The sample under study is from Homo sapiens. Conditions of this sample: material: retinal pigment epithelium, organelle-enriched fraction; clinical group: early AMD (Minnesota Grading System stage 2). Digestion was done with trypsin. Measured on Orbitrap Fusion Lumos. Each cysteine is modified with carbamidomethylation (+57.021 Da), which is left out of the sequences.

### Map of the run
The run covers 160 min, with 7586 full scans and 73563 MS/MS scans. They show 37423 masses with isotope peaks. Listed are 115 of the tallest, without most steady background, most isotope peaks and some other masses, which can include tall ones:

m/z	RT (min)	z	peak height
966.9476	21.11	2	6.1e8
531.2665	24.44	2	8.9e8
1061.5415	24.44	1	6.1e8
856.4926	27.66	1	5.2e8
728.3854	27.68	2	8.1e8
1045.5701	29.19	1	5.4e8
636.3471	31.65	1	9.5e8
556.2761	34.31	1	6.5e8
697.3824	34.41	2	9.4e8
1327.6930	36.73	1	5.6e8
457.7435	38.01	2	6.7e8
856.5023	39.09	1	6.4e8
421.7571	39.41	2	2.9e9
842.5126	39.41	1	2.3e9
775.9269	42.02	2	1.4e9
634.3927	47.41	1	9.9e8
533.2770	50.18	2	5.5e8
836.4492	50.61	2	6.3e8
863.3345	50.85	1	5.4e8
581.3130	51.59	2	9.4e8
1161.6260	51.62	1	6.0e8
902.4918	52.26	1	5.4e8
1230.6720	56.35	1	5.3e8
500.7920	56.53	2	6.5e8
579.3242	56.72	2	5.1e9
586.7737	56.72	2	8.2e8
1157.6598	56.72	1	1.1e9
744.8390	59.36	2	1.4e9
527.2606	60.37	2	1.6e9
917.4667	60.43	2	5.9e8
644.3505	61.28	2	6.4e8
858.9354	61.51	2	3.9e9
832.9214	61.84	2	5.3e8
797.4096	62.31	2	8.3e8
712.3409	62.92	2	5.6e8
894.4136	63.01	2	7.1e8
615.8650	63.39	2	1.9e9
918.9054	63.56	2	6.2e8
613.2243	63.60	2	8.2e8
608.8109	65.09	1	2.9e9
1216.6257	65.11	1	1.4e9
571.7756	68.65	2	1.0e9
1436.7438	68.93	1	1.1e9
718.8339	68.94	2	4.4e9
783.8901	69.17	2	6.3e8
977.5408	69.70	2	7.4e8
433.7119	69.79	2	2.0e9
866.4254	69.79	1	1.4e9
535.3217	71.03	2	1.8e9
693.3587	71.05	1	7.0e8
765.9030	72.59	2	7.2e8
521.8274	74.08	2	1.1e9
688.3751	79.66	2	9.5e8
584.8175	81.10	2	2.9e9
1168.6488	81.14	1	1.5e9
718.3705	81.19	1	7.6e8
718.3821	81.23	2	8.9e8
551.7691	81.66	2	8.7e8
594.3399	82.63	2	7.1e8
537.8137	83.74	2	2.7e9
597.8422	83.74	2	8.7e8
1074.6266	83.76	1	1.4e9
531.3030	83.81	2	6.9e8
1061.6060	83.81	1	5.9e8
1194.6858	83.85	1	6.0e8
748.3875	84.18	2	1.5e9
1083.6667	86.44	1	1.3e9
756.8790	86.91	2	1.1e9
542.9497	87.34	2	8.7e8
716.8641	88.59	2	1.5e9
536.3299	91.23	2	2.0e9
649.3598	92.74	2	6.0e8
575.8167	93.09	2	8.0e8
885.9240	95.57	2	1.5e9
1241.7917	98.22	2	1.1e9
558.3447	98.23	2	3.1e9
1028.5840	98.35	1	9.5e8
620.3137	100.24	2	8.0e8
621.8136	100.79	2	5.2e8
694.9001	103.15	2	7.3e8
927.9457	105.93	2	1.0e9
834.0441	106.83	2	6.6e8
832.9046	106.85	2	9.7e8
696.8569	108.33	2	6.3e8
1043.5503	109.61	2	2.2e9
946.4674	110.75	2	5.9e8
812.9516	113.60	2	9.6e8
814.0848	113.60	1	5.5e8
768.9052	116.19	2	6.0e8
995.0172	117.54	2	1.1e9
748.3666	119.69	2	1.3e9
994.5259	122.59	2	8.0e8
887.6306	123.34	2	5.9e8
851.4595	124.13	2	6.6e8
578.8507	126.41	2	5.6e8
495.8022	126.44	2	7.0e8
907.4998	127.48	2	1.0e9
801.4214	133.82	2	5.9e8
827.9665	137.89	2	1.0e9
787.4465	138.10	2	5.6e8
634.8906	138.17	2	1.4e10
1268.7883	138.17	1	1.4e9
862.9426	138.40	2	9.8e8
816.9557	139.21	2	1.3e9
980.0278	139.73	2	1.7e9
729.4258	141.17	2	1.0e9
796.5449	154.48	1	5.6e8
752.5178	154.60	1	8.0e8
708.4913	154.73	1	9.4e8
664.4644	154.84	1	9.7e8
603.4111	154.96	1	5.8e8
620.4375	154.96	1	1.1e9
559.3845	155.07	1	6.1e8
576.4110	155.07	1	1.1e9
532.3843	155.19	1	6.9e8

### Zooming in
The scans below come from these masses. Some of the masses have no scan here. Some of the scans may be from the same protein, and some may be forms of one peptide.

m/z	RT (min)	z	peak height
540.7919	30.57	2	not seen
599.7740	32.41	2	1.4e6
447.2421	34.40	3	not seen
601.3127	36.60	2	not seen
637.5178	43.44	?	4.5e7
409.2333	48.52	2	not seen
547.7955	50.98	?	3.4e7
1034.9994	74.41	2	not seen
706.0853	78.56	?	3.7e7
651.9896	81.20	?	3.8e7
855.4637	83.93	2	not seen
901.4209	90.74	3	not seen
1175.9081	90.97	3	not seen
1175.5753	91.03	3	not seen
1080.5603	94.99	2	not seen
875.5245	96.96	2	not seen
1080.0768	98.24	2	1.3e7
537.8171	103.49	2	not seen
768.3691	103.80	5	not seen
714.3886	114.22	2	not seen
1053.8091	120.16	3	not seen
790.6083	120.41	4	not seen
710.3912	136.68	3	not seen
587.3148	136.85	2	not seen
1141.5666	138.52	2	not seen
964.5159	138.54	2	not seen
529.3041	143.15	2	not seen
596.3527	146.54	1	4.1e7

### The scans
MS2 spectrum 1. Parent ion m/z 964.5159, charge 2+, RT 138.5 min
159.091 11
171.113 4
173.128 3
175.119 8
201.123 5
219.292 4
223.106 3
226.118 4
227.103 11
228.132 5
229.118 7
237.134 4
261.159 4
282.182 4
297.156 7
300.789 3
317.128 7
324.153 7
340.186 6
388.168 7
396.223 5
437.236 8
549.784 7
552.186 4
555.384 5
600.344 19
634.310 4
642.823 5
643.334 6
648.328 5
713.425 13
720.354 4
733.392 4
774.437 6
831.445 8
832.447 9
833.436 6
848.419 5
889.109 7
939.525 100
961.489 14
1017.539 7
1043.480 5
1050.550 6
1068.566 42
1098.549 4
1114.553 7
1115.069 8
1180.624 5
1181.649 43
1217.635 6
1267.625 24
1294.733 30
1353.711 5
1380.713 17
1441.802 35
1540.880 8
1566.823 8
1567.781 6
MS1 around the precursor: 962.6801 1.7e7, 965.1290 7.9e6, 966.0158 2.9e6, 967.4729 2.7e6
Leading candidate: AVGCVFLLEPELPGSALR - 99%
Peak labels: b2+ = 171.113 | y1+ = 175.119 | internal-EP = 227.103 | b3+ = 228.132 | internal-FL = 261.159 | internal-VGC = 317.128 | internal-LEP = 340.186 | b4+ = 388.168 | internal-PELP = 437.236 | y6+ = 600.344 | b6+ = 634.310 | y7+ = 713.425 | y9+ = 939.525 | y10-H2O+ = 1050.550 | y10+ = 1068.566 | y11+ = 1181.649 | y12+ = 1294.733 | y13+ = 1441.802 | y14+ = 1540.880

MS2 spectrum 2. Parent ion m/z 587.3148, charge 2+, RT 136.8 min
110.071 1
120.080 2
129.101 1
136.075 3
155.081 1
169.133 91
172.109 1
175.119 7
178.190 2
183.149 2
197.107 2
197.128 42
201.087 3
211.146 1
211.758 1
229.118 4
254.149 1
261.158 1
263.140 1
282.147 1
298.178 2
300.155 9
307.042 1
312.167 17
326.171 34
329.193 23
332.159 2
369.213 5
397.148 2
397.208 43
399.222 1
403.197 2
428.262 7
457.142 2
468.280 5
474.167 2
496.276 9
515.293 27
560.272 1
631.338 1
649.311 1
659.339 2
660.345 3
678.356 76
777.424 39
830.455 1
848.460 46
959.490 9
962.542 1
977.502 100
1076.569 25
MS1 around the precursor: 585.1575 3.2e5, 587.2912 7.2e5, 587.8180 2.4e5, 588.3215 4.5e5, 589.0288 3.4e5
Leading candidate: PVEAVYSVPGR - 99%
Peak labels: imm(Y) = 136.075 | internal-PG = 155.081 | a2+ = 169.133 | y1+ = 175.119 | b2+ = 197.128 | internal-EA = 201.087 | internal-VE = 229.118 | internal-VPG = 254.149 | internal-VY = 263.140 | a3+ = 298.178 | internal-VEA = 300.155 | y3-NH3+ = 312.167 | b3+ = 326.171 | y3+ = 329.193 | a4+ = 369.213 | b4+ = 397.208 | internal-VEAV = 399.222 | y4+ = 428.262 | a5+ = 468.280 | b5+ = 496.276 | y5+ = 515.293 | b6+ = 659.339 | y6-H2O+ = 660.345 | y6+ = 678.356 | y7+ = 777.424 | y8-H2O+ = 830.455 | y8+ = 848.460 | y9-H2O+ = 959.490 | y9+ = 977.502 | y10+ = 1076.569

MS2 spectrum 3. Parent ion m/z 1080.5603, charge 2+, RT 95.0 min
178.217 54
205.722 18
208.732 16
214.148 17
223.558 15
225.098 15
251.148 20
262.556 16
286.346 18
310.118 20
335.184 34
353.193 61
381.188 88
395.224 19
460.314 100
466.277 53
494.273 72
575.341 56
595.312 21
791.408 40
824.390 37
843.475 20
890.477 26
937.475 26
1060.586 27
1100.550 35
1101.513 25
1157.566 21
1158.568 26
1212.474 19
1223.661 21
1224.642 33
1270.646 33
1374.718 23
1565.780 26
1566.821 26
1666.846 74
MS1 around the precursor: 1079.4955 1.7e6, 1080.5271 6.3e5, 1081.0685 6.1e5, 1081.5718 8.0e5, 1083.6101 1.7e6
Leading candidate: VGSHITGGDIYGIVSEN[Deamidated]SLIK - 99%
Peak labels: internal-SH = 225.098 | internal-HI = 251.148 | a4+ = 353.193 | b4+ = 381.188 | y4+ = 460.314 | a5+ = 466.277 | b5+ = 494.273 | y5+ = 575.341 | b6+ = 595.312 | y7+ = 791.408 | b9+ = 824.390 | y8+ = 890.477 | b10+ = 937.475 | y10+ = 1060.586 | b11+ = 1100.550 | b12+ = 1157.566 | b12+ iso1 = 1158.568 | y11+ = 1223.661 | b13+ = 1270.646 | y15+ = 1565.780 | y16+ = 1666.846

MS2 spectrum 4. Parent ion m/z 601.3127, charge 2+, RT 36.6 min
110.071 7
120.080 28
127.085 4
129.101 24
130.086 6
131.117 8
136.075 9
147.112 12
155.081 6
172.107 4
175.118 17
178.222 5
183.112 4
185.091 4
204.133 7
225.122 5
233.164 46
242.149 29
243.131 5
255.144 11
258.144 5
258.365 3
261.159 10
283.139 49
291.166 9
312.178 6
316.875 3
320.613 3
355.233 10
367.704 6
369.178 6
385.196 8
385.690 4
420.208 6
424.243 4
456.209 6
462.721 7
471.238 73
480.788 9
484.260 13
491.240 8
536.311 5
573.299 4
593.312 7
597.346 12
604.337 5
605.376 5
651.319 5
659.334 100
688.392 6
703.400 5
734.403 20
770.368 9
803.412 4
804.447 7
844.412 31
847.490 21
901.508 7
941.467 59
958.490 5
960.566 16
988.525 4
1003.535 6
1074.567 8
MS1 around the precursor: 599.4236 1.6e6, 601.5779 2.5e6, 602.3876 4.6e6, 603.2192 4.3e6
Leading candidate: LFPGQPAAESGK - 99%
Peak labels: imm(F) = 120.080 | internal-PG-CO = 127.085 | y1-H2O+ = 129.101 | y1-NH3+ = 130.086 | y1+ = 147.112 | internal-PG = 155.081 | y2+ = 204.133 | a2+ = 233.164 | b2+ = 261.159 | internal-PGQ = 283.139 | y3+ = 291.166 | internal-PAAE = 369.178 | y8-H2O++ = 385.196 | y8-NH3++ = 385.690 | y4+ = 420.208 | internal-PAAES = 456.209 | y10-NH3++ = 462.721 | y10++ = 471.238 | y5+ = 491.240 | y7+ = 659.334 | y8-NH3+ = 770.368 | y9+ = 844.412 | y10+ = 941.467
Further peaks fit a co-eluting peptide: LQILHIHTAR (2+), giving y1+ = 175.118 | b2+ = 242.149 | b3+ = 355.233 | y4+ = 484.260 | y5+ = 597.346 | b5+ = 605.376 | y6+ = 734.403 | y7+ = 847.490 | y8+ = 960.566

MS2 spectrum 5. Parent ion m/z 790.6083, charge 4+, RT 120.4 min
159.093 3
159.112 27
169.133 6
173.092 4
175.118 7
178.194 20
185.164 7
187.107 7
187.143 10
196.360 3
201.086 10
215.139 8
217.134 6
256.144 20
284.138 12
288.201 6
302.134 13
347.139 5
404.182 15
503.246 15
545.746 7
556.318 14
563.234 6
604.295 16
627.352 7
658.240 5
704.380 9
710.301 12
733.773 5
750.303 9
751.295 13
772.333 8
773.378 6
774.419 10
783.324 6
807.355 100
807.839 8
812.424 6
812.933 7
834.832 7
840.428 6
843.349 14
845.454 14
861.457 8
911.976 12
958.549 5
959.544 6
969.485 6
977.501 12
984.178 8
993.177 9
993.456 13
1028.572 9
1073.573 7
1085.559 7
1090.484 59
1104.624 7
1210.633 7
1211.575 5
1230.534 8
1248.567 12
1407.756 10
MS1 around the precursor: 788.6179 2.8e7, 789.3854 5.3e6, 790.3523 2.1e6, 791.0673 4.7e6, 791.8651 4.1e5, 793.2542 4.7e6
Leading candidate: SVCQEAEHQCQSGLALLGTPWPFNCNR - 90%
Peak labels: imm(W) = 159.093 | a2+ = 159.112 | y1+ = 175.118 | b2+ = 187.107 | internal-PW-CO = 256.144 | internal-PW = 284.138 | b3+ = 347.139 | y6++ = 404.182 | y8++ = 545.746 | y4+ = 563.234 | b6-NH3+ = 658.240 | y5+ = 710.301 | b13++ = 751.295 | y13++ = 773.378 | y6+ = 807.355 | b14++ = 807.839 | b15-NH3++ = 834.832 | b15++ = 843.349 | y8+ = 1090.484 | y10-H2O+ = 1230.534 | y10+ = 1248.567
Further peaks fit a co-eluting peptide: AETLMTVTDPVHDIAFAPNLGR (3+), giving b2+ = 201.086 | b3+ = 302.134 | y5+ = 556.318 | y6+ = 627.352 | y7+ = 774.419 | y8+ = 845.454 | y9+ = 958.549 | y10+ = 1073.573 | y11+ = 1210.633

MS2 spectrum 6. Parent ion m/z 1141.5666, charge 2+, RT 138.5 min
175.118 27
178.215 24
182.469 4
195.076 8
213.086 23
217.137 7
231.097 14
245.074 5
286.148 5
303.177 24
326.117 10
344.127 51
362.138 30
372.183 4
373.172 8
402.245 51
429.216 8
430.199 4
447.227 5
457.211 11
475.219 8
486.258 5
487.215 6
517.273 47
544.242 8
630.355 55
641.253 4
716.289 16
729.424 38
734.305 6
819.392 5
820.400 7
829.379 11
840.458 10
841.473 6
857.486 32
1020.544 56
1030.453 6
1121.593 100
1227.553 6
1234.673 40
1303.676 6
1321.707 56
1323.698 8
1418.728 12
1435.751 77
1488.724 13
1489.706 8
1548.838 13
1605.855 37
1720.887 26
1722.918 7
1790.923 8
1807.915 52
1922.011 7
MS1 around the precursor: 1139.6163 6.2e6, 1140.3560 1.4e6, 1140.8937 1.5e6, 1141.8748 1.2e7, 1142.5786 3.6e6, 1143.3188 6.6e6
Leading candidate: ETMLSDGLNSLTYQVLDVQR - 99%
Peak labels: y1+ = 175.118 | b2-H2O+ = 213.086 | b2+ = 231.097 | y2-NH3+ = 286.148 | y2+ = 303.177 | b3-H2O+ = 344.127 | b3+ = 362.138 | internal-LSDG = 373.172 | y3+ = 402.245 | a4+ = 447.227 | b4-H2O+ = 457.211 | b4+ = 475.219 | y4+ = 517.273 | b5-H2O+ = 544.242 | y5+ = 630.355 | b7-H2O+ = 716.289 | y6+ = 729.424 | b7+ = 734.305 | b8-H2O+ = 829.379 | y7-NH3+ = 840.458 | y7+ = 857.486 | y8+ = 1020.544 | b10-H2O+ = 1030.453 | y9+ = 1121.593 | y10+ = 1234.673 | y11+ = 1321.707 | y12-NH3+ = 1418.728 | y12+ = 1435.751 | y13+ = 1548.838 | y14+ = 1605.855 | y15+ = 1720.887 | y16+ = 1807.915

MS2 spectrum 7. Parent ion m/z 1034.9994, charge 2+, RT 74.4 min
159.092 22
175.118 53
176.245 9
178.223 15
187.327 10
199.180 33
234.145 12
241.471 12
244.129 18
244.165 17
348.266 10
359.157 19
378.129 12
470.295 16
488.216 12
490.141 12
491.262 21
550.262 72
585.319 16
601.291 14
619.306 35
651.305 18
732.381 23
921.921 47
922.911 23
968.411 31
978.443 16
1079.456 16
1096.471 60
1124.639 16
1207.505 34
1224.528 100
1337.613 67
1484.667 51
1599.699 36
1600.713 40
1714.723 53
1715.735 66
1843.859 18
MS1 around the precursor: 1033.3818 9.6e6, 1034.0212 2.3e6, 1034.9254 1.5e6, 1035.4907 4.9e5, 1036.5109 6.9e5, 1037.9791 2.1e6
Leading candidate: LIKDDFLQQN[Ammonia-loss]GYTPYDR - 65%; else something else - 35%
Peak labels: y1+ = 175.118 | a2+ = 199.180 | internal-KD = 244.129 | internal-KDD = 359.157 | internal-DDF = 378.129 | b4+ = 470.295 | y4+ = 550.262 | b5+ = 585.319 | b11-H2O++ = 619.306 | y5+ = 651.305 | b6+ = 732.381 | y15++ = 921.921 | y8+ = 968.411 | y16++ = 978.443 | y9-NH3+ = 1079.456 | y9+ = 1096.471 | y10-NH3+ = 1207.505 | y10+ = 1224.528 | y11+ = 1337.613 | y12+ = 1484.667 | y13+ = 1599.699 | y13+ iso1 = 1600.713 | y14+ = 1714.723 | y14+ iso1 = 1715.735

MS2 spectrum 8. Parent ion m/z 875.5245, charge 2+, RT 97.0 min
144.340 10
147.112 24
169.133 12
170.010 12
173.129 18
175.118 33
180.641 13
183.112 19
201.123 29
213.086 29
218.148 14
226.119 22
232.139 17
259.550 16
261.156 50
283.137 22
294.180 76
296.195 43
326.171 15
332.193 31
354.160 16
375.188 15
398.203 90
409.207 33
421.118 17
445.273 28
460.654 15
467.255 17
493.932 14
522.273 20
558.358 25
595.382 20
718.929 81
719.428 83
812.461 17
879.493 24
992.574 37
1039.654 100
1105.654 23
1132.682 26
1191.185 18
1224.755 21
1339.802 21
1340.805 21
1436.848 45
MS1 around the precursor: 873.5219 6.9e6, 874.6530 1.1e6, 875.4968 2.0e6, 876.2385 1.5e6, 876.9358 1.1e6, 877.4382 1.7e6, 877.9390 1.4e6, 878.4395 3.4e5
Leading candidate: LSLPN[Deamidated]GKPVSVVLLANK - 90%
Peak labels: y1+ = 147.112 | a2+ = 173.129 | b2-H2O+ = 183.112 | b2+ = 201.123 | internal-PN[Deamidated] = 213.086 | y2+ = 261.156 | b3-H2O+ = 296.195 | internal-LPN[Deamidated] = 326.171 | y3+ = 332.193 | internal-PN[Deamidated]GK = 398.203 | y4+ = 445.273 | y5+ = 558.358 | internal-PVSVVL = 595.382 | y14++ = 718.929 | y14++ iso1 = 719.428 | y10+ = 1039.654 | y12+ = 1224.755 | y13+ = 1339.802 | y13+ iso1 = 1340.805 | y14+ = 1436.848

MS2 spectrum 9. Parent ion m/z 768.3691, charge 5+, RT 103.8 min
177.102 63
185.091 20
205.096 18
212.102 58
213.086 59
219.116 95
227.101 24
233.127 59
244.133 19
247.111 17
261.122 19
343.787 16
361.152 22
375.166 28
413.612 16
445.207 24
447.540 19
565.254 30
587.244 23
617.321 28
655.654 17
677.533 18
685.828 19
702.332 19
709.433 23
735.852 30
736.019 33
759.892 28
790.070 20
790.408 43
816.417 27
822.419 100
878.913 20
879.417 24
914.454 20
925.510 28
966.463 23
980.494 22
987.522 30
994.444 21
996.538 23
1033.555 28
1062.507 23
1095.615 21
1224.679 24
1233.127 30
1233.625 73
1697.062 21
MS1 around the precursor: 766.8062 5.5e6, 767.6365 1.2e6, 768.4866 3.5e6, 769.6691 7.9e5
Leading candidate: GFFSSPNYPDPYPPNTHCVWHIQVATDHAIQLK picked at isotope +1 - 55%; else something else - 45%
Peak labels: a2+ = 177.102 | b2+ = 205.096 | internal-PNY = 375.166 | internal-PNYPD = 587.244 | y6+ = 709.433 | y20+++ = 790.070 | y20+++ iso1 = 790.408 | y21+++ = 822.419 | y8+ = 925.510 | y9+ = 996.538 | y10+ = 1095.615 | y21++ = 1233.127 | y21++ iso1 = 1233.625

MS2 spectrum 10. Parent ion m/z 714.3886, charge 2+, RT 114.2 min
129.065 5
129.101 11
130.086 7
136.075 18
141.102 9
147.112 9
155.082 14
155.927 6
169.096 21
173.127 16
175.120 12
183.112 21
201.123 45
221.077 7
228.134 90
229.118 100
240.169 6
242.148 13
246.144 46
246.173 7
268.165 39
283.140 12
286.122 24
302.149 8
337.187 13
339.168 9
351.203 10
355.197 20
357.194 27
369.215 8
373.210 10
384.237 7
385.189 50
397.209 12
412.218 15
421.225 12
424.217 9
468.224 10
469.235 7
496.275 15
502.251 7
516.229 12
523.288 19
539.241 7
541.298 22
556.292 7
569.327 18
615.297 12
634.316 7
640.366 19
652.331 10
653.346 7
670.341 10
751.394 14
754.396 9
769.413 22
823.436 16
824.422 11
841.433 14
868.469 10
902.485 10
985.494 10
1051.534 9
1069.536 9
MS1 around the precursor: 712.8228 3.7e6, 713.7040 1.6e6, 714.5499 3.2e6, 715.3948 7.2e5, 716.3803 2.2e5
Leading candidate: VEPAVSSVVNSIQV - 99%
Peak labels: a2+ = 201.123 | y2-H2O+ = 228.134 | b2+ = 229.118 | y2+ = 246.144 | internal-PAV = 268.165 | internal-PAVS = 355.197 | a4+ = 369.215 | internal-VSSV = 373.210 | b4+ = 397.209 | b5+ = 496.275 | internal-PAVSSV = 541.298 | b7-H2O+ = 652.331 | b7+ = 670.341 | b8-H2O+ = 751.394 | b8+ = 769.413 | b9+ = 868.469 | b11-H2O+ = 1051.534 | b11+ = 1069.536

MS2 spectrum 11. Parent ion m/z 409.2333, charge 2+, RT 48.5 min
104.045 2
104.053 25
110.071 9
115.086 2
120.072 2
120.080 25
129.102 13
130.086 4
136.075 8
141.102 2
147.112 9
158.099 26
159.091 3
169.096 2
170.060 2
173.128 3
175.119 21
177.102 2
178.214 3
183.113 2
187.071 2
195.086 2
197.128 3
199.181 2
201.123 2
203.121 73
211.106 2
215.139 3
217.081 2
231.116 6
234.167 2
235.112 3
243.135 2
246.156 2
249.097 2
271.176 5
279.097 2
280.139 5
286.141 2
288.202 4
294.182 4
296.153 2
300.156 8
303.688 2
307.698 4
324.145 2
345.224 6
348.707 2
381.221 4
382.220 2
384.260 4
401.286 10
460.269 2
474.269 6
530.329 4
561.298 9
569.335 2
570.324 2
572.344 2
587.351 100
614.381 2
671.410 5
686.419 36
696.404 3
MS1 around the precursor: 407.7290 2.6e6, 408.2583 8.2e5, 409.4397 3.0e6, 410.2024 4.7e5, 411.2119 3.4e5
Leading candidate: MVGELLR - 99%
Peak labels: imm(M) = 104.053 | y1+ = 175.119 | internal-GE = 187.071 | a2+ = 203.121 | internal-EL-CO = 215.139 | b2+ = 231.116 | internal-EL = 243.135 | y2-NH3+ = 271.176 | internal-VGE = 286.141 | y2+ = 288.202 | y5++ = 294.182 | internal-GEL = 300.156 | y3-NH3+ = 384.260 | y3+ = 401.286 | y4+ = 530.329 | y5-H2O+ = 569.335 | y5-NH3+ = 570.324 | y5+ = 587.351 | y6+ = 686.419

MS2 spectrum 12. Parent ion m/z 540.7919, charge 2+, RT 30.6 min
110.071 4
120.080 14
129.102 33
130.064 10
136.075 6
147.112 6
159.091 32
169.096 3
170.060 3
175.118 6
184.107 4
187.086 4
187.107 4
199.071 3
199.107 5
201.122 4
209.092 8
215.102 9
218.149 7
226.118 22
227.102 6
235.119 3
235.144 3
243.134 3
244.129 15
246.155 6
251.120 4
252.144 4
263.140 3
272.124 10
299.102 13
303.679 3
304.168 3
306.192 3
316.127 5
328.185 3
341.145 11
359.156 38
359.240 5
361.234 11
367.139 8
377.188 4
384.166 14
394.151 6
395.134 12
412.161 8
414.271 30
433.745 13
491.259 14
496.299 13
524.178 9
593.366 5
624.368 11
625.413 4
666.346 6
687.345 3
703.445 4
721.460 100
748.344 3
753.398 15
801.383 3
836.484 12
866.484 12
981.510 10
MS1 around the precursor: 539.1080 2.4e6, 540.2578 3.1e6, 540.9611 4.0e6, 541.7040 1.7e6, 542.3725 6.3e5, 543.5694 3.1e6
Leading candidate: VDLEQHLAR - 99%
Peak labels: imm(H) = 110.071 | y1+ = 175.118 | a2+ = 187.107 | b2+ = 215.102 | y2+ = 246.155 | y5-NH3++ = 304.168 | b3+ = 328.185 | y3+ = 359.240 | y7++ = 433.745 | y8++ = 491.259 | y4+ = 496.299 | y6+ = 753.398 | y7+ = 866.484 | y8+ = 981.510
Further peaks fit a co-eluting peptide: DKDPPIPVAK (2+), giving y1+ = 147.112 | y2+ = 218.149 | b2+ = 244.129 | b3+ = 359.156 | y4+ = 414.271 | b6+ = 666.346 | y7+ = 721.460 | y8+ = 836.484

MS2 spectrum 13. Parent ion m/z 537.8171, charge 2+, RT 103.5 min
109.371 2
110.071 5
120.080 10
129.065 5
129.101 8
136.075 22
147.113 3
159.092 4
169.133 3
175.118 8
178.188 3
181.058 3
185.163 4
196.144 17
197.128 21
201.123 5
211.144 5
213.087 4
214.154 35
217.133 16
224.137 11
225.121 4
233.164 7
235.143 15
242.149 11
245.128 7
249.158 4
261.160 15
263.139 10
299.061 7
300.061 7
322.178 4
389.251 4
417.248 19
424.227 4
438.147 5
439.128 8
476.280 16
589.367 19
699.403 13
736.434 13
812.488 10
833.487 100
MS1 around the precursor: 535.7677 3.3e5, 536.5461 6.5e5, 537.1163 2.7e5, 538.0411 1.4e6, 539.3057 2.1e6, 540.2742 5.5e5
Leading candidate: QLPFLSTLR - 99%
Peak labels: imm(F) = 120.080 | y1+ = 175.118 | internal-LS = 201.123 | internal-LP = 211.144 | a2+ = 214.154 | internal-PF-CO = 217.133 | b2-H2O+ = 224.137 | b2-NH3+ = 225.121 | internal-FL-CO = 233.164 | b2+ = 242.149 | internal-PF = 245.128 | internal-FL = 261.160 | b3-NH3+ = 322.178 | y3+ = 389.251 | y7++ = 417.248 | y4+ = 476.280 | y5+ = 589.367 | y6+ = 736.434 | y7+ = 833.487

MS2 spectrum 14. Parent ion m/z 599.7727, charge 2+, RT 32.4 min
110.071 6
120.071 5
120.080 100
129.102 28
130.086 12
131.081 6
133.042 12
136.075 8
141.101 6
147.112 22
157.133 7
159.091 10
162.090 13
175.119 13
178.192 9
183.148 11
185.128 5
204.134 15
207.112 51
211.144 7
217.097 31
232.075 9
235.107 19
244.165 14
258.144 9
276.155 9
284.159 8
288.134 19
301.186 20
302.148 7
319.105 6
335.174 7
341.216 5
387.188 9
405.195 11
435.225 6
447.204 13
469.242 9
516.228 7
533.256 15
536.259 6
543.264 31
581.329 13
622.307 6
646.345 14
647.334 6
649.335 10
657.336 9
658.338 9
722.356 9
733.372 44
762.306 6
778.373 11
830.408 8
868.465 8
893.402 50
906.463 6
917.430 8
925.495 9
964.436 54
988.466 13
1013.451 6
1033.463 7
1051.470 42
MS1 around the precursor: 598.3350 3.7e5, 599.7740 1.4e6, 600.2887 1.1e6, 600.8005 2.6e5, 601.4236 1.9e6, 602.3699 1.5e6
Leading candidate: FSACSLQEEK - 99%
Peak labels: imm(F) = 120.080 | y1-H2O+ = 129.102 | y1-NH3+ = 130.086 | imm(C(cam)) = 133.042 | y1+ = 147.112 | a2+ = 207.112 | b2-H2O+ = 217.097 | internal-AC = 232.075 | b2+ = 235.107 | y2-H2O+ = 258.144 | y2+ = 276.155 | b3-H2O+ = 288.134 | internal-SAC = 319.105 | y3-H2O+ = 387.188 | y3+ = 405.195 | y7++ = 447.204 | y4-NH3+ = 516.228 | y4+ = 533.256 | y5+ = 646.345 | y6+ = 733.372 | y7+ = 893.402 | y8+ = 964.436 | y9-H2O+ = 1033.463 | y9+ = 1051.470

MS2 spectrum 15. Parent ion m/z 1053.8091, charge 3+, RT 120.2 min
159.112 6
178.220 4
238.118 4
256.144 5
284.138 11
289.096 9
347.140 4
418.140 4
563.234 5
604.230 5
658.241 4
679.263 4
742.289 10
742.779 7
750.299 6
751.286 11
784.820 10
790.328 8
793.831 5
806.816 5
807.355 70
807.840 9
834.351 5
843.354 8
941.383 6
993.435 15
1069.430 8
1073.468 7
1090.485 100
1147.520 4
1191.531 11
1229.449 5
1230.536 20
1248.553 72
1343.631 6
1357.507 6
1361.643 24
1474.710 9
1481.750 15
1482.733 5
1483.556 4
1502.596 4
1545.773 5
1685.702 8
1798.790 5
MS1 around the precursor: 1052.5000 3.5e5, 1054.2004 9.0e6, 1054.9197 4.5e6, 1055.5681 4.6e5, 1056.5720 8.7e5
Same neutral mass as scan 5, in a different charge state and at about the same time. Recurring here: that scan's b3+, b13++, b14++, b15++, y4+, y6+, y8+ and y10+.
Leading candidate: SVCQEAEHQCQSGLALLGTPWPFNCNR - 99%
Peak labels: a2+ = 159.112 | internal-PW-CO = 256.144 | internal-PW = 284.138 | internal-CQ = 289.096 | b3+ = 347.140 | internal-CQE = 418.140 | y4+ = 563.234 | b5+ = 604.230 | b6-NH3+ = 658.241 | b11++ = 679.263 | b13-H2O++ = 742.289 | b13-NH3++ = 742.779 | b13++ = 751.286 | y6-NH3+ = 790.328 | y6+ = 807.355 | b14++ = 807.840 | b15-H2O++ = 834.351 | b15++ = 843.354 | b8+ = 941.383 | y7+ = 993.435 | b9+ = 1069.430 | y8-NH3+ = 1073.468 | y8+ = 1090.485 | y9+ = 1191.531 | b10+ = 1229.449 | y10-H2O+ = 1230.536 | y10+ = 1248.553 | y11-H2O+ = 1343.631 | b11+ = 1357.507 | y11+ = 1361.643 | y12+ = 1474.710 | b13-H2O+ = 1483.556 | y13+ = 1545.773 | b15+ = 1685.702 | b16+ = 1798.790

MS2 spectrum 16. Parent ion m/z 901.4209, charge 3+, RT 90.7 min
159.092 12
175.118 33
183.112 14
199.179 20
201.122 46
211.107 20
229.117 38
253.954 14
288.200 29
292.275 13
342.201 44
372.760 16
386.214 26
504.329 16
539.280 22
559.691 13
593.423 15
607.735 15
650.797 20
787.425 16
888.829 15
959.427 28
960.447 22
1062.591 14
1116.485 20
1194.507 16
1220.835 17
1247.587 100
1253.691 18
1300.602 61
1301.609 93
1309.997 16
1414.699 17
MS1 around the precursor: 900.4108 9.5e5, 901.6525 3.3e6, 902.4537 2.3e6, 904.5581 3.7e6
Leading candidate: EVLIQDSSEQCLPMISHDSFPNR - 90%
Peak labels: y1+ = 175.118 | a2+ = 201.122 | b2-H2O+ = 211.107 | b2+ = 229.117 | b3+ = 342.201 | y3+ = 386.214 | y8+ = 959.427 | y11+ = 1300.602 | y11+ iso1 = 1301.609

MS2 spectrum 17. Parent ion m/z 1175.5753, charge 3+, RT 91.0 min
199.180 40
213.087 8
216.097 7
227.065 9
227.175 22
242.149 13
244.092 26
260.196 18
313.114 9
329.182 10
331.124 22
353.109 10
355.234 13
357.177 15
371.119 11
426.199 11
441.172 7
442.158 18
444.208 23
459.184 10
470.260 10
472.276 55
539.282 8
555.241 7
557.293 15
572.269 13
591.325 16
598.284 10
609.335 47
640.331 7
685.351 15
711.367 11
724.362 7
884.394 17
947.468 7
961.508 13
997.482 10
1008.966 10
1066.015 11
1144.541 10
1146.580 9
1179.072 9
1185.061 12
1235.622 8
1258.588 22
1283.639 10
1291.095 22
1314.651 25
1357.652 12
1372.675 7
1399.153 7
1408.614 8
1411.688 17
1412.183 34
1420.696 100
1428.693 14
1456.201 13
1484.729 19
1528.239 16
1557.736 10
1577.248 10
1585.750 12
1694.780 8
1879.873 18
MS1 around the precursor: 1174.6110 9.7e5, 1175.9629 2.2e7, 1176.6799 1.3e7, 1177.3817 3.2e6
Leading candidate: LLQDSGAPDGTLNIIHGQHEAVNFICDHPDIK - 99%
Peak labels: a2+ = 199.180 | internal-PD = 213.087 | internal-SGA = 216.097 | b2+ = 227.175 | internal-LQ = 242.149 | internal-QD = 244.092 | y2+ = 260.196 | internal-QDS-H2O = 313.114 | internal-TLN = 329.182 | internal-QDS = 331.124 | b3+ = 355.234 | internal-LQD = 357.177 | internal-LQDS = 444.208 | b4+ = 470.260 | y4+ = 472.276 | b5-H2O+ = 539.282 | b5+ = 557.293 | y5-H2O+ = 591.325 | internal-PDGTLN = 598.284 | y5+ = 609.335 | b7+ = 685.351 | y6+ = 724.362 | y7+ = 884.394 | y8+ = 997.482 | y17++ = 1008.966 | y9+ = 1144.541 | y20++ = 1179.072 | y21++ = 1235.622 | y10+ = 1258.588 | y23++ = 1314.651 | y11+ = 1357.652 | y25-NH3++ = 1412.183 | y25++ = 1420.696 | y12+ = 1428.693 | y26++ = 1456.201 | y27++ = 1484.729 | y28++ = 1528.239 | y13+ = 1557.736 | y29-NH3++ = 1577.248 | y29++ = 1585.750 | y14+ = 1694.780 | y16+ = 1879.873

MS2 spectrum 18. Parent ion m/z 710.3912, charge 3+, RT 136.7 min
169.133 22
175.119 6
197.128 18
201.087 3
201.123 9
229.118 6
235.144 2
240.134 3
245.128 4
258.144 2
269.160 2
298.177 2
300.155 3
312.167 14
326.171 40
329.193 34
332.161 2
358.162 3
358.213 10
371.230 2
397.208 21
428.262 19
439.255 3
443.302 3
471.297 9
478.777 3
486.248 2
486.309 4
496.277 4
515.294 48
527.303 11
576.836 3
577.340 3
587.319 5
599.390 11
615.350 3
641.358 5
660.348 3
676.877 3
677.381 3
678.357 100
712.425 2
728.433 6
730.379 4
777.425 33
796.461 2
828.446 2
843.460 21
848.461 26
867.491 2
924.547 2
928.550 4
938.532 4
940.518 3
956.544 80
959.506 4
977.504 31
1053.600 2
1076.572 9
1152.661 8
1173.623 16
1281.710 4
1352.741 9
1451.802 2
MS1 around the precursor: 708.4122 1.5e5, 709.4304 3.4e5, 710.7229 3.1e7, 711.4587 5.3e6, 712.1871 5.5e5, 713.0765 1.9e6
Relative to scan 2, the neutral mass is about 955.54 Da heavier. Recurring here: that scan's y3+, y4+, y5+, y6+, y7+, y8+, y9+ and y10+. Moved by the same mass: that scan's b2+ to 1152.661 (b10+ here), b3+ to 1281.710 (b11+ here), b4+ to 1352.741 (b12+ here), b5+ to 1451.802 (b13+ here).
Leading candidate: DLEKPFLLPVEAVYSVPGR - 99%
Peak labels: internal-PV-CO = 169.133 | y1+ = 175.119 | internal-PV = 197.128 | internal-EA = 201.087 | a2+ = 201.123 | b2+ = 229.118 | internal-EK-H2O = 240.134 | internal-PF = 245.128 | internal-EK = 258.144 | internal-VEA = 300.155 | y3-NH3+ = 312.167 | internal-PVE = 326.171 | y3+ = 329.193 | b3+ = 358.162 | internal-PFL = 358.213 | internal-LEK = 371.230 | internal-PVEA = 397.208 | y4+ = 428.262 | internal-LPVE = 439.255 | internal-PFLL = 471.297 | b8++ = 478.777 | internal-KPFL = 486.309 | internal-PVEAV = 496.277 | y5+ = 515.294 | b9++ = 527.303 | b10++ = 576.836 | b10++ iso1 = 577.340 | y11++ = 587.319 | b11++ = 641.358 | y6-H2O+ = 660.348 | b12++ = 676.877 | b12++ iso1 = 677.381 | y6+ = 678.357 | b6+ = 730.379 | y7+ = 777.425 | b7+ = 843.460 | y8+ = 848.461 | a8+ = 928.550 | b8-H2O+ = 938.532 | b17-H2O++ = 940.518 | b8+ = 956.544 | y9+ = 977.504 | b9+ = 1053.600 | y10+ = 1076.572 | b10+ = 1152.661 | y11+ = 1173.623 | b11+ = 1281.710 | b12+ = 1352.741 | b13+ = 1451.802

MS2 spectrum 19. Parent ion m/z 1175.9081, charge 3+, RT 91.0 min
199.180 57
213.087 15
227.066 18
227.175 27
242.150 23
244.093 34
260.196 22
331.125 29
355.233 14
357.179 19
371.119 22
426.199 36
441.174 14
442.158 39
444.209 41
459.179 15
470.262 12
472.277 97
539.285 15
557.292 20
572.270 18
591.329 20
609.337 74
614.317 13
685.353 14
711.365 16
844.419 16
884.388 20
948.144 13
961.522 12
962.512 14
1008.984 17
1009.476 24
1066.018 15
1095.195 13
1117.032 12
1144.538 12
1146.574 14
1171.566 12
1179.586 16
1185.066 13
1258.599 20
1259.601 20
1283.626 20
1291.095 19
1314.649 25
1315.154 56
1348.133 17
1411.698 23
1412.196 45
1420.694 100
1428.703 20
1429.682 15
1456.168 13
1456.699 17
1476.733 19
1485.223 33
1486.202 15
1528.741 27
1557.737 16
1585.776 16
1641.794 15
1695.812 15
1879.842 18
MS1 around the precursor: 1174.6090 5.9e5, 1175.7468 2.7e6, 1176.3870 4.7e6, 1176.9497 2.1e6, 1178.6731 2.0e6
Leading candidate: LLQDSGAPDGTLNIIHGQHEAVNFICDHPDIK picked at isotope +1 - 60%; else LLQDSGAPDGTLN[Deamidated]IIHGQHEAVNFICDHPDIK - 25%; else something else - 15%
A deamidated peptide is hard to tell from a heavier isotope of the unmodified one.
Peak labels, taking the likeliest candidate: a2+ = 199.180 | internal-PD = 213.087 | b2+ = 227.175 | internal-LQ = 242.150 | internal-QD = 244.093 | y2+ = 260.196 | internal-QDS = 331.125 | b3+ = 355.233 | internal-LQD = 357.179 | internal-LQDS = 444.209 | b4+ = 470.262 | y4+ = 472.277 | b5-H2O+ = 539.285 | b5+ = 557.292 | y5-H2O+ = 591.329 | y5+ = 609.337 | b6+ = 614.317 | b7+ = 685.353 | y7+ = 884.388 | y17++ = 1008.984 | y9+ = 1144.538 | y10+ = 1258.599 | y10+ iso1 = 1259.601 | y23++ = 1314.649 | y23++ iso1 = 1315.154 | y25-H2O++ = 1411.698 | y25-NH3++ = 1412.196 | y25++ = 1420.694 | y12+ = 1428.703 | y13+ = 1557.737 | y29++ = 1585.776 | y16+ = 1879.842

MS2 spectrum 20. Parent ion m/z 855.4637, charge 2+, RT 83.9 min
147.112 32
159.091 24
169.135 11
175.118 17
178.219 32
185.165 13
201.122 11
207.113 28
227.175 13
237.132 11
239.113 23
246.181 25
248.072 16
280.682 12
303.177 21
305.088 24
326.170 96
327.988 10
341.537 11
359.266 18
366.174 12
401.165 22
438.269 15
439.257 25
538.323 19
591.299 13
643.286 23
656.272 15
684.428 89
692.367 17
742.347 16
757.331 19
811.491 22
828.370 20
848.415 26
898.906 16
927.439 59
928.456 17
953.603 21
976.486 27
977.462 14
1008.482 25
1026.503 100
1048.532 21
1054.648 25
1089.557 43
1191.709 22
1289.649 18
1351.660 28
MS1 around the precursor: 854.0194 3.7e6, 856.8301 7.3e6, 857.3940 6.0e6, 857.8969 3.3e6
Leading candidate: SCGLTHTAVVPLDLVK - 99%
Peak labels: y1+ = 147.112 | internal-TH = 239.113 | y2+ = 246.181 | b2+ = 248.072 | b3+ = 305.088 | internal-PLD = 326.170 | y3+ = 359.266 | internal-PLDL = 439.257 | internal-PLDLV = 538.323 | b6+ = 656.272 | y6+ = 684.428 | b7+ = 757.331 | b8+ = 828.370 | b9+ = 927.439 | y9+ = 953.603 | b10-H2O+ = 1008.482 | b10+ = 1026.503 | y10+ = 1054.648 | y11+ = 1191.709 | b13+ = 1351.660

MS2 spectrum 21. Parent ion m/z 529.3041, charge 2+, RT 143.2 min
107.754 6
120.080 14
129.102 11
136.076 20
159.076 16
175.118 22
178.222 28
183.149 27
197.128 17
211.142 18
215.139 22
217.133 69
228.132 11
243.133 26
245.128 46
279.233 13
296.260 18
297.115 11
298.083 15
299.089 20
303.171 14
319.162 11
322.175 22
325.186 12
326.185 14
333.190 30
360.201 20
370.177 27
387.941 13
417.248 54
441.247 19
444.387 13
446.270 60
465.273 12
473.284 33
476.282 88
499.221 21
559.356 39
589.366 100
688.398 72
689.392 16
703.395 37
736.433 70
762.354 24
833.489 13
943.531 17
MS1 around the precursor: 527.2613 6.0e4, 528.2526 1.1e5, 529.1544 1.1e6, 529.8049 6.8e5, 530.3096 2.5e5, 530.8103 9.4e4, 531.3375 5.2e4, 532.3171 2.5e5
Compared with scan 13, the neutral mass is about 17.03 Da lighter. Shared peaks include that scan's y1+, y4+, y5+, y6+, y7+ and y7++.
Leading candidate: [Gln->pyro-Glu]-QLPFLSTLR - 99%
Peak labels: imm(F) = 120.080 | y1+ = 175.118 | a2+ = 197.128 | b3+ = 322.175 | y7++ = 417.248 | y8-NH3++ = 465.273 | y4+ = 476.282 | y5+ = 589.366 | y6+ = 736.433 | y7+ = 833.489

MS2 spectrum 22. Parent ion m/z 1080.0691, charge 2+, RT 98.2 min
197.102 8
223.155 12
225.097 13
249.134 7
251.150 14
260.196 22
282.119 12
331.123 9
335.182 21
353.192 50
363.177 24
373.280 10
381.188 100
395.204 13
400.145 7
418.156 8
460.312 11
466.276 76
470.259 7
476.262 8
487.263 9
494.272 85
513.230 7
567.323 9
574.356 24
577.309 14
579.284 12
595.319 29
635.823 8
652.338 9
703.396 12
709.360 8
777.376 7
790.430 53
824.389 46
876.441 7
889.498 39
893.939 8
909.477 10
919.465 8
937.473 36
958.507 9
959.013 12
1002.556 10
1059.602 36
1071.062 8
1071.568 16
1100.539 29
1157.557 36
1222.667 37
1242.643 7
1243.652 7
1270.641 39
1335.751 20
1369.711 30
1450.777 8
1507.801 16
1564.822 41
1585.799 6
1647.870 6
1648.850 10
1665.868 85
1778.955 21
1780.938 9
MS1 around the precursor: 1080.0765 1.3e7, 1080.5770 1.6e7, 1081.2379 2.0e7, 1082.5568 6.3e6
Against scan 3, the neutral mass is about 0.98 Da lighter. The peaks in common include that scan's b5+, b6+, b9+, b10+, b11+, b12+, b13+ and y4+. Moved by the same mass: scan 3's y5+ to 574.356, y7+ to 790.430, y8+ to 889.498, y10+ to 1059.602, y11+ to 1222.667.
Leading candidate: VGSHITGGDIYGIVSENSLIK - 99%
Peak labels: internal-SH-CO = 197.102 | internal-HI-CO = 223.155 | internal-SH = 225.097 | internal-HI = 251.150 | y2+ = 260.196 | internal-GSH = 282.119 | internal-SEN = 331.123 | a4+ = 353.192 | b4-H2O+ = 363.177 | y3+ = 373.280 | b4+ = 381.188 | internal-GSHI = 395.204 | internal-SENS = 418.156 | y4+ = 460.312 | a5+ = 466.276 | b5-H2O+ = 476.262 | b5+ = 494.272 | a6+ = 567.323 | y5+ = 574.356 | b6-H2O+ = 577.309 | b12++ = 579.284 | b6+ = 595.319 | b13++ = 635.823 | b7+ = 652.338 | y6+ = 703.396 | b8+ = 709.360 | y7+ = 790.430 | b9+ = 824.389 | y8+ = 889.498 | b18++ = 893.939 | a10+ = 909.477 | b10-H2O+ = 919.465 | b10+ = 937.473 | y18++ = 958.507 | y18++ iso1 = 959.013 | y10+ = 1059.602 | precursor-H2O++ = 1071.062 | precursor-H2O++ iso1 = 1071.568 | b11+ = 1100.539 | b12+ = 1157.557 | y11+ = 1222.667 | a13+ = 1242.643 | a13+ iso1 = 1243.652 | b13+ = 1270.641 | y12+ = 1335.751 | b14+ = 1369.711 | y13+ = 1450.777 | y14+ = 1507.801 | y15+ = 1564.822 | y16-H2O+ = 1647.870 | y16-NH3+ = 1648.850 | y16+ = 1665.868 | y17+ = 1778.955

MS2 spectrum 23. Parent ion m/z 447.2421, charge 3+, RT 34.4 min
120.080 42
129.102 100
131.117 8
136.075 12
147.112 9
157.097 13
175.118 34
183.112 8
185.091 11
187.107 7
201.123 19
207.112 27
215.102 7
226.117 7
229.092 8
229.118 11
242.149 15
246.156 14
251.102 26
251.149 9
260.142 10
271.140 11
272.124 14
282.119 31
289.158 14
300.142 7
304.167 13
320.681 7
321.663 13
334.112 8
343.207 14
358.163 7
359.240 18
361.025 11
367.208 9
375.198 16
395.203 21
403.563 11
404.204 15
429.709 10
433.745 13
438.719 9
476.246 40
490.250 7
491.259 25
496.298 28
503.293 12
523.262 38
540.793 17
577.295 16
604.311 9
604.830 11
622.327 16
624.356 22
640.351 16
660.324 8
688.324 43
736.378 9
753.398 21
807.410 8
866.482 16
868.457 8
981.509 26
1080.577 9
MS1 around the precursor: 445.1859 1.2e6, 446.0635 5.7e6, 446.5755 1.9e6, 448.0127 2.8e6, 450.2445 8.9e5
Against scan 12, the neutral mass is about 259.14 Da heavier. Recurring here: scan 12's y2+, y3+, y4+, y6+, y7+, y7++, y8+ and y8++.
Leading candidate: MKVDLEQHLAR - 99%
Peak labels: y1+ = 175.118 | y2+ = 246.156 | b2+ = 260.142 | y5-NH3++ = 304.167 | internal-DLE = 358.163 | y3+ = 359.240 | y10+++ = 403.563 | y7++ = 433.745 | y8++ = 491.259 | y4+ = 496.298 | y9++ = 540.793 | y5+ = 624.356 | y6-NH3+ = 736.378 | y6+ = 753.398 | y7+ = 866.482 | y8+ = 981.509 | y9+ = 1080.577

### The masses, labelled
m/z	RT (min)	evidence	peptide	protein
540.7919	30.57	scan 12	VDLEQHLAR	TTYH2
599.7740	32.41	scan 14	FSACSLQEEK	HYCC1
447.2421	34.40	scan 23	MKVDLEQHLAR	TTYH2
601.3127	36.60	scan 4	LFPGQPAAESGK	PTPN13
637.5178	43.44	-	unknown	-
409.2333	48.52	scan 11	MVGELLR	GNPAT
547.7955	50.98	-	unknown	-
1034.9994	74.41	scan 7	LIKDDFLQQN[Ammonia-loss]GYTPYDR (uncertain)	ATP6V1A, if the peptide is right
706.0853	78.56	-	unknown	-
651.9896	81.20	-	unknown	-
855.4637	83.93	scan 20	SCGLTHTAVVPLDLVK	a variant or close relative of SLC25A3
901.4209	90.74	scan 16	EVLIQDSSEQCLPMISHDSFPNR	LRRN1
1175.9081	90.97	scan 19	LLQDSGAPDGTLNIIHGQHEAVNFICDHPDIK picked at isotope +1 (uncertain)	ALDH6A1
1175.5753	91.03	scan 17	LLQDSGAPDGTLNIIHGQHEAVNFICDHPDIK	ALDH6A1
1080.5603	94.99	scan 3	VGSHITGGDIYGIVSEN[Deamidated]SLIK	ATP6V1A
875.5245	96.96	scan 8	LSLPN[Deamidated]GKPVSVVLLANK	RAB38
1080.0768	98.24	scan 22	VGSHITGGDIYGIVSENSLIK	ATP6V1A
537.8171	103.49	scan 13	QLPFLSTLR	SPATA20
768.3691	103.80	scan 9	GFFSSPNYPDPYPPNTHCVWHIQVATDHAIQLK picked at isotope +1 (uncertain)	MFRP, if the peptide is right
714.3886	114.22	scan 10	VEPAVSSVVNSIQV	RRBP1
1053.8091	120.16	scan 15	SVCQEAEHQCQSGLALLGTPWPFNCNR	MFRP
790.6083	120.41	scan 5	SVCQEAEHQCQSGLALLGTPWPFNCNR	MFRP
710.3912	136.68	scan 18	DLEKPFLLPVEAVYSVPGR	TUFM
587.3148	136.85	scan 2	PVEAVYSVPGR	TUFM
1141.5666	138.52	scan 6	ETMLSDGLNSLTYQVLDVQR	B4GALT1
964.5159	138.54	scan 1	AVGCVFLLEPELPGSALR	ADPGK
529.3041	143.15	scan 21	[Gln->pyro-Glu]-QLPFLSTLR	SPATA20
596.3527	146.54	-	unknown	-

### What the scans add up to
- Scans 2 and 18: 2 peptides of Elongation factor Tu, mitochondrial (TUFM, P49411). These scans cover residues 256-274 of its 455 residues.
- Scans 12 and 23: 2 peptides of Protein tweety homolog 2 (TTYH2, Q9BSA4). These scans cover residues 146-156 of its 534 residues.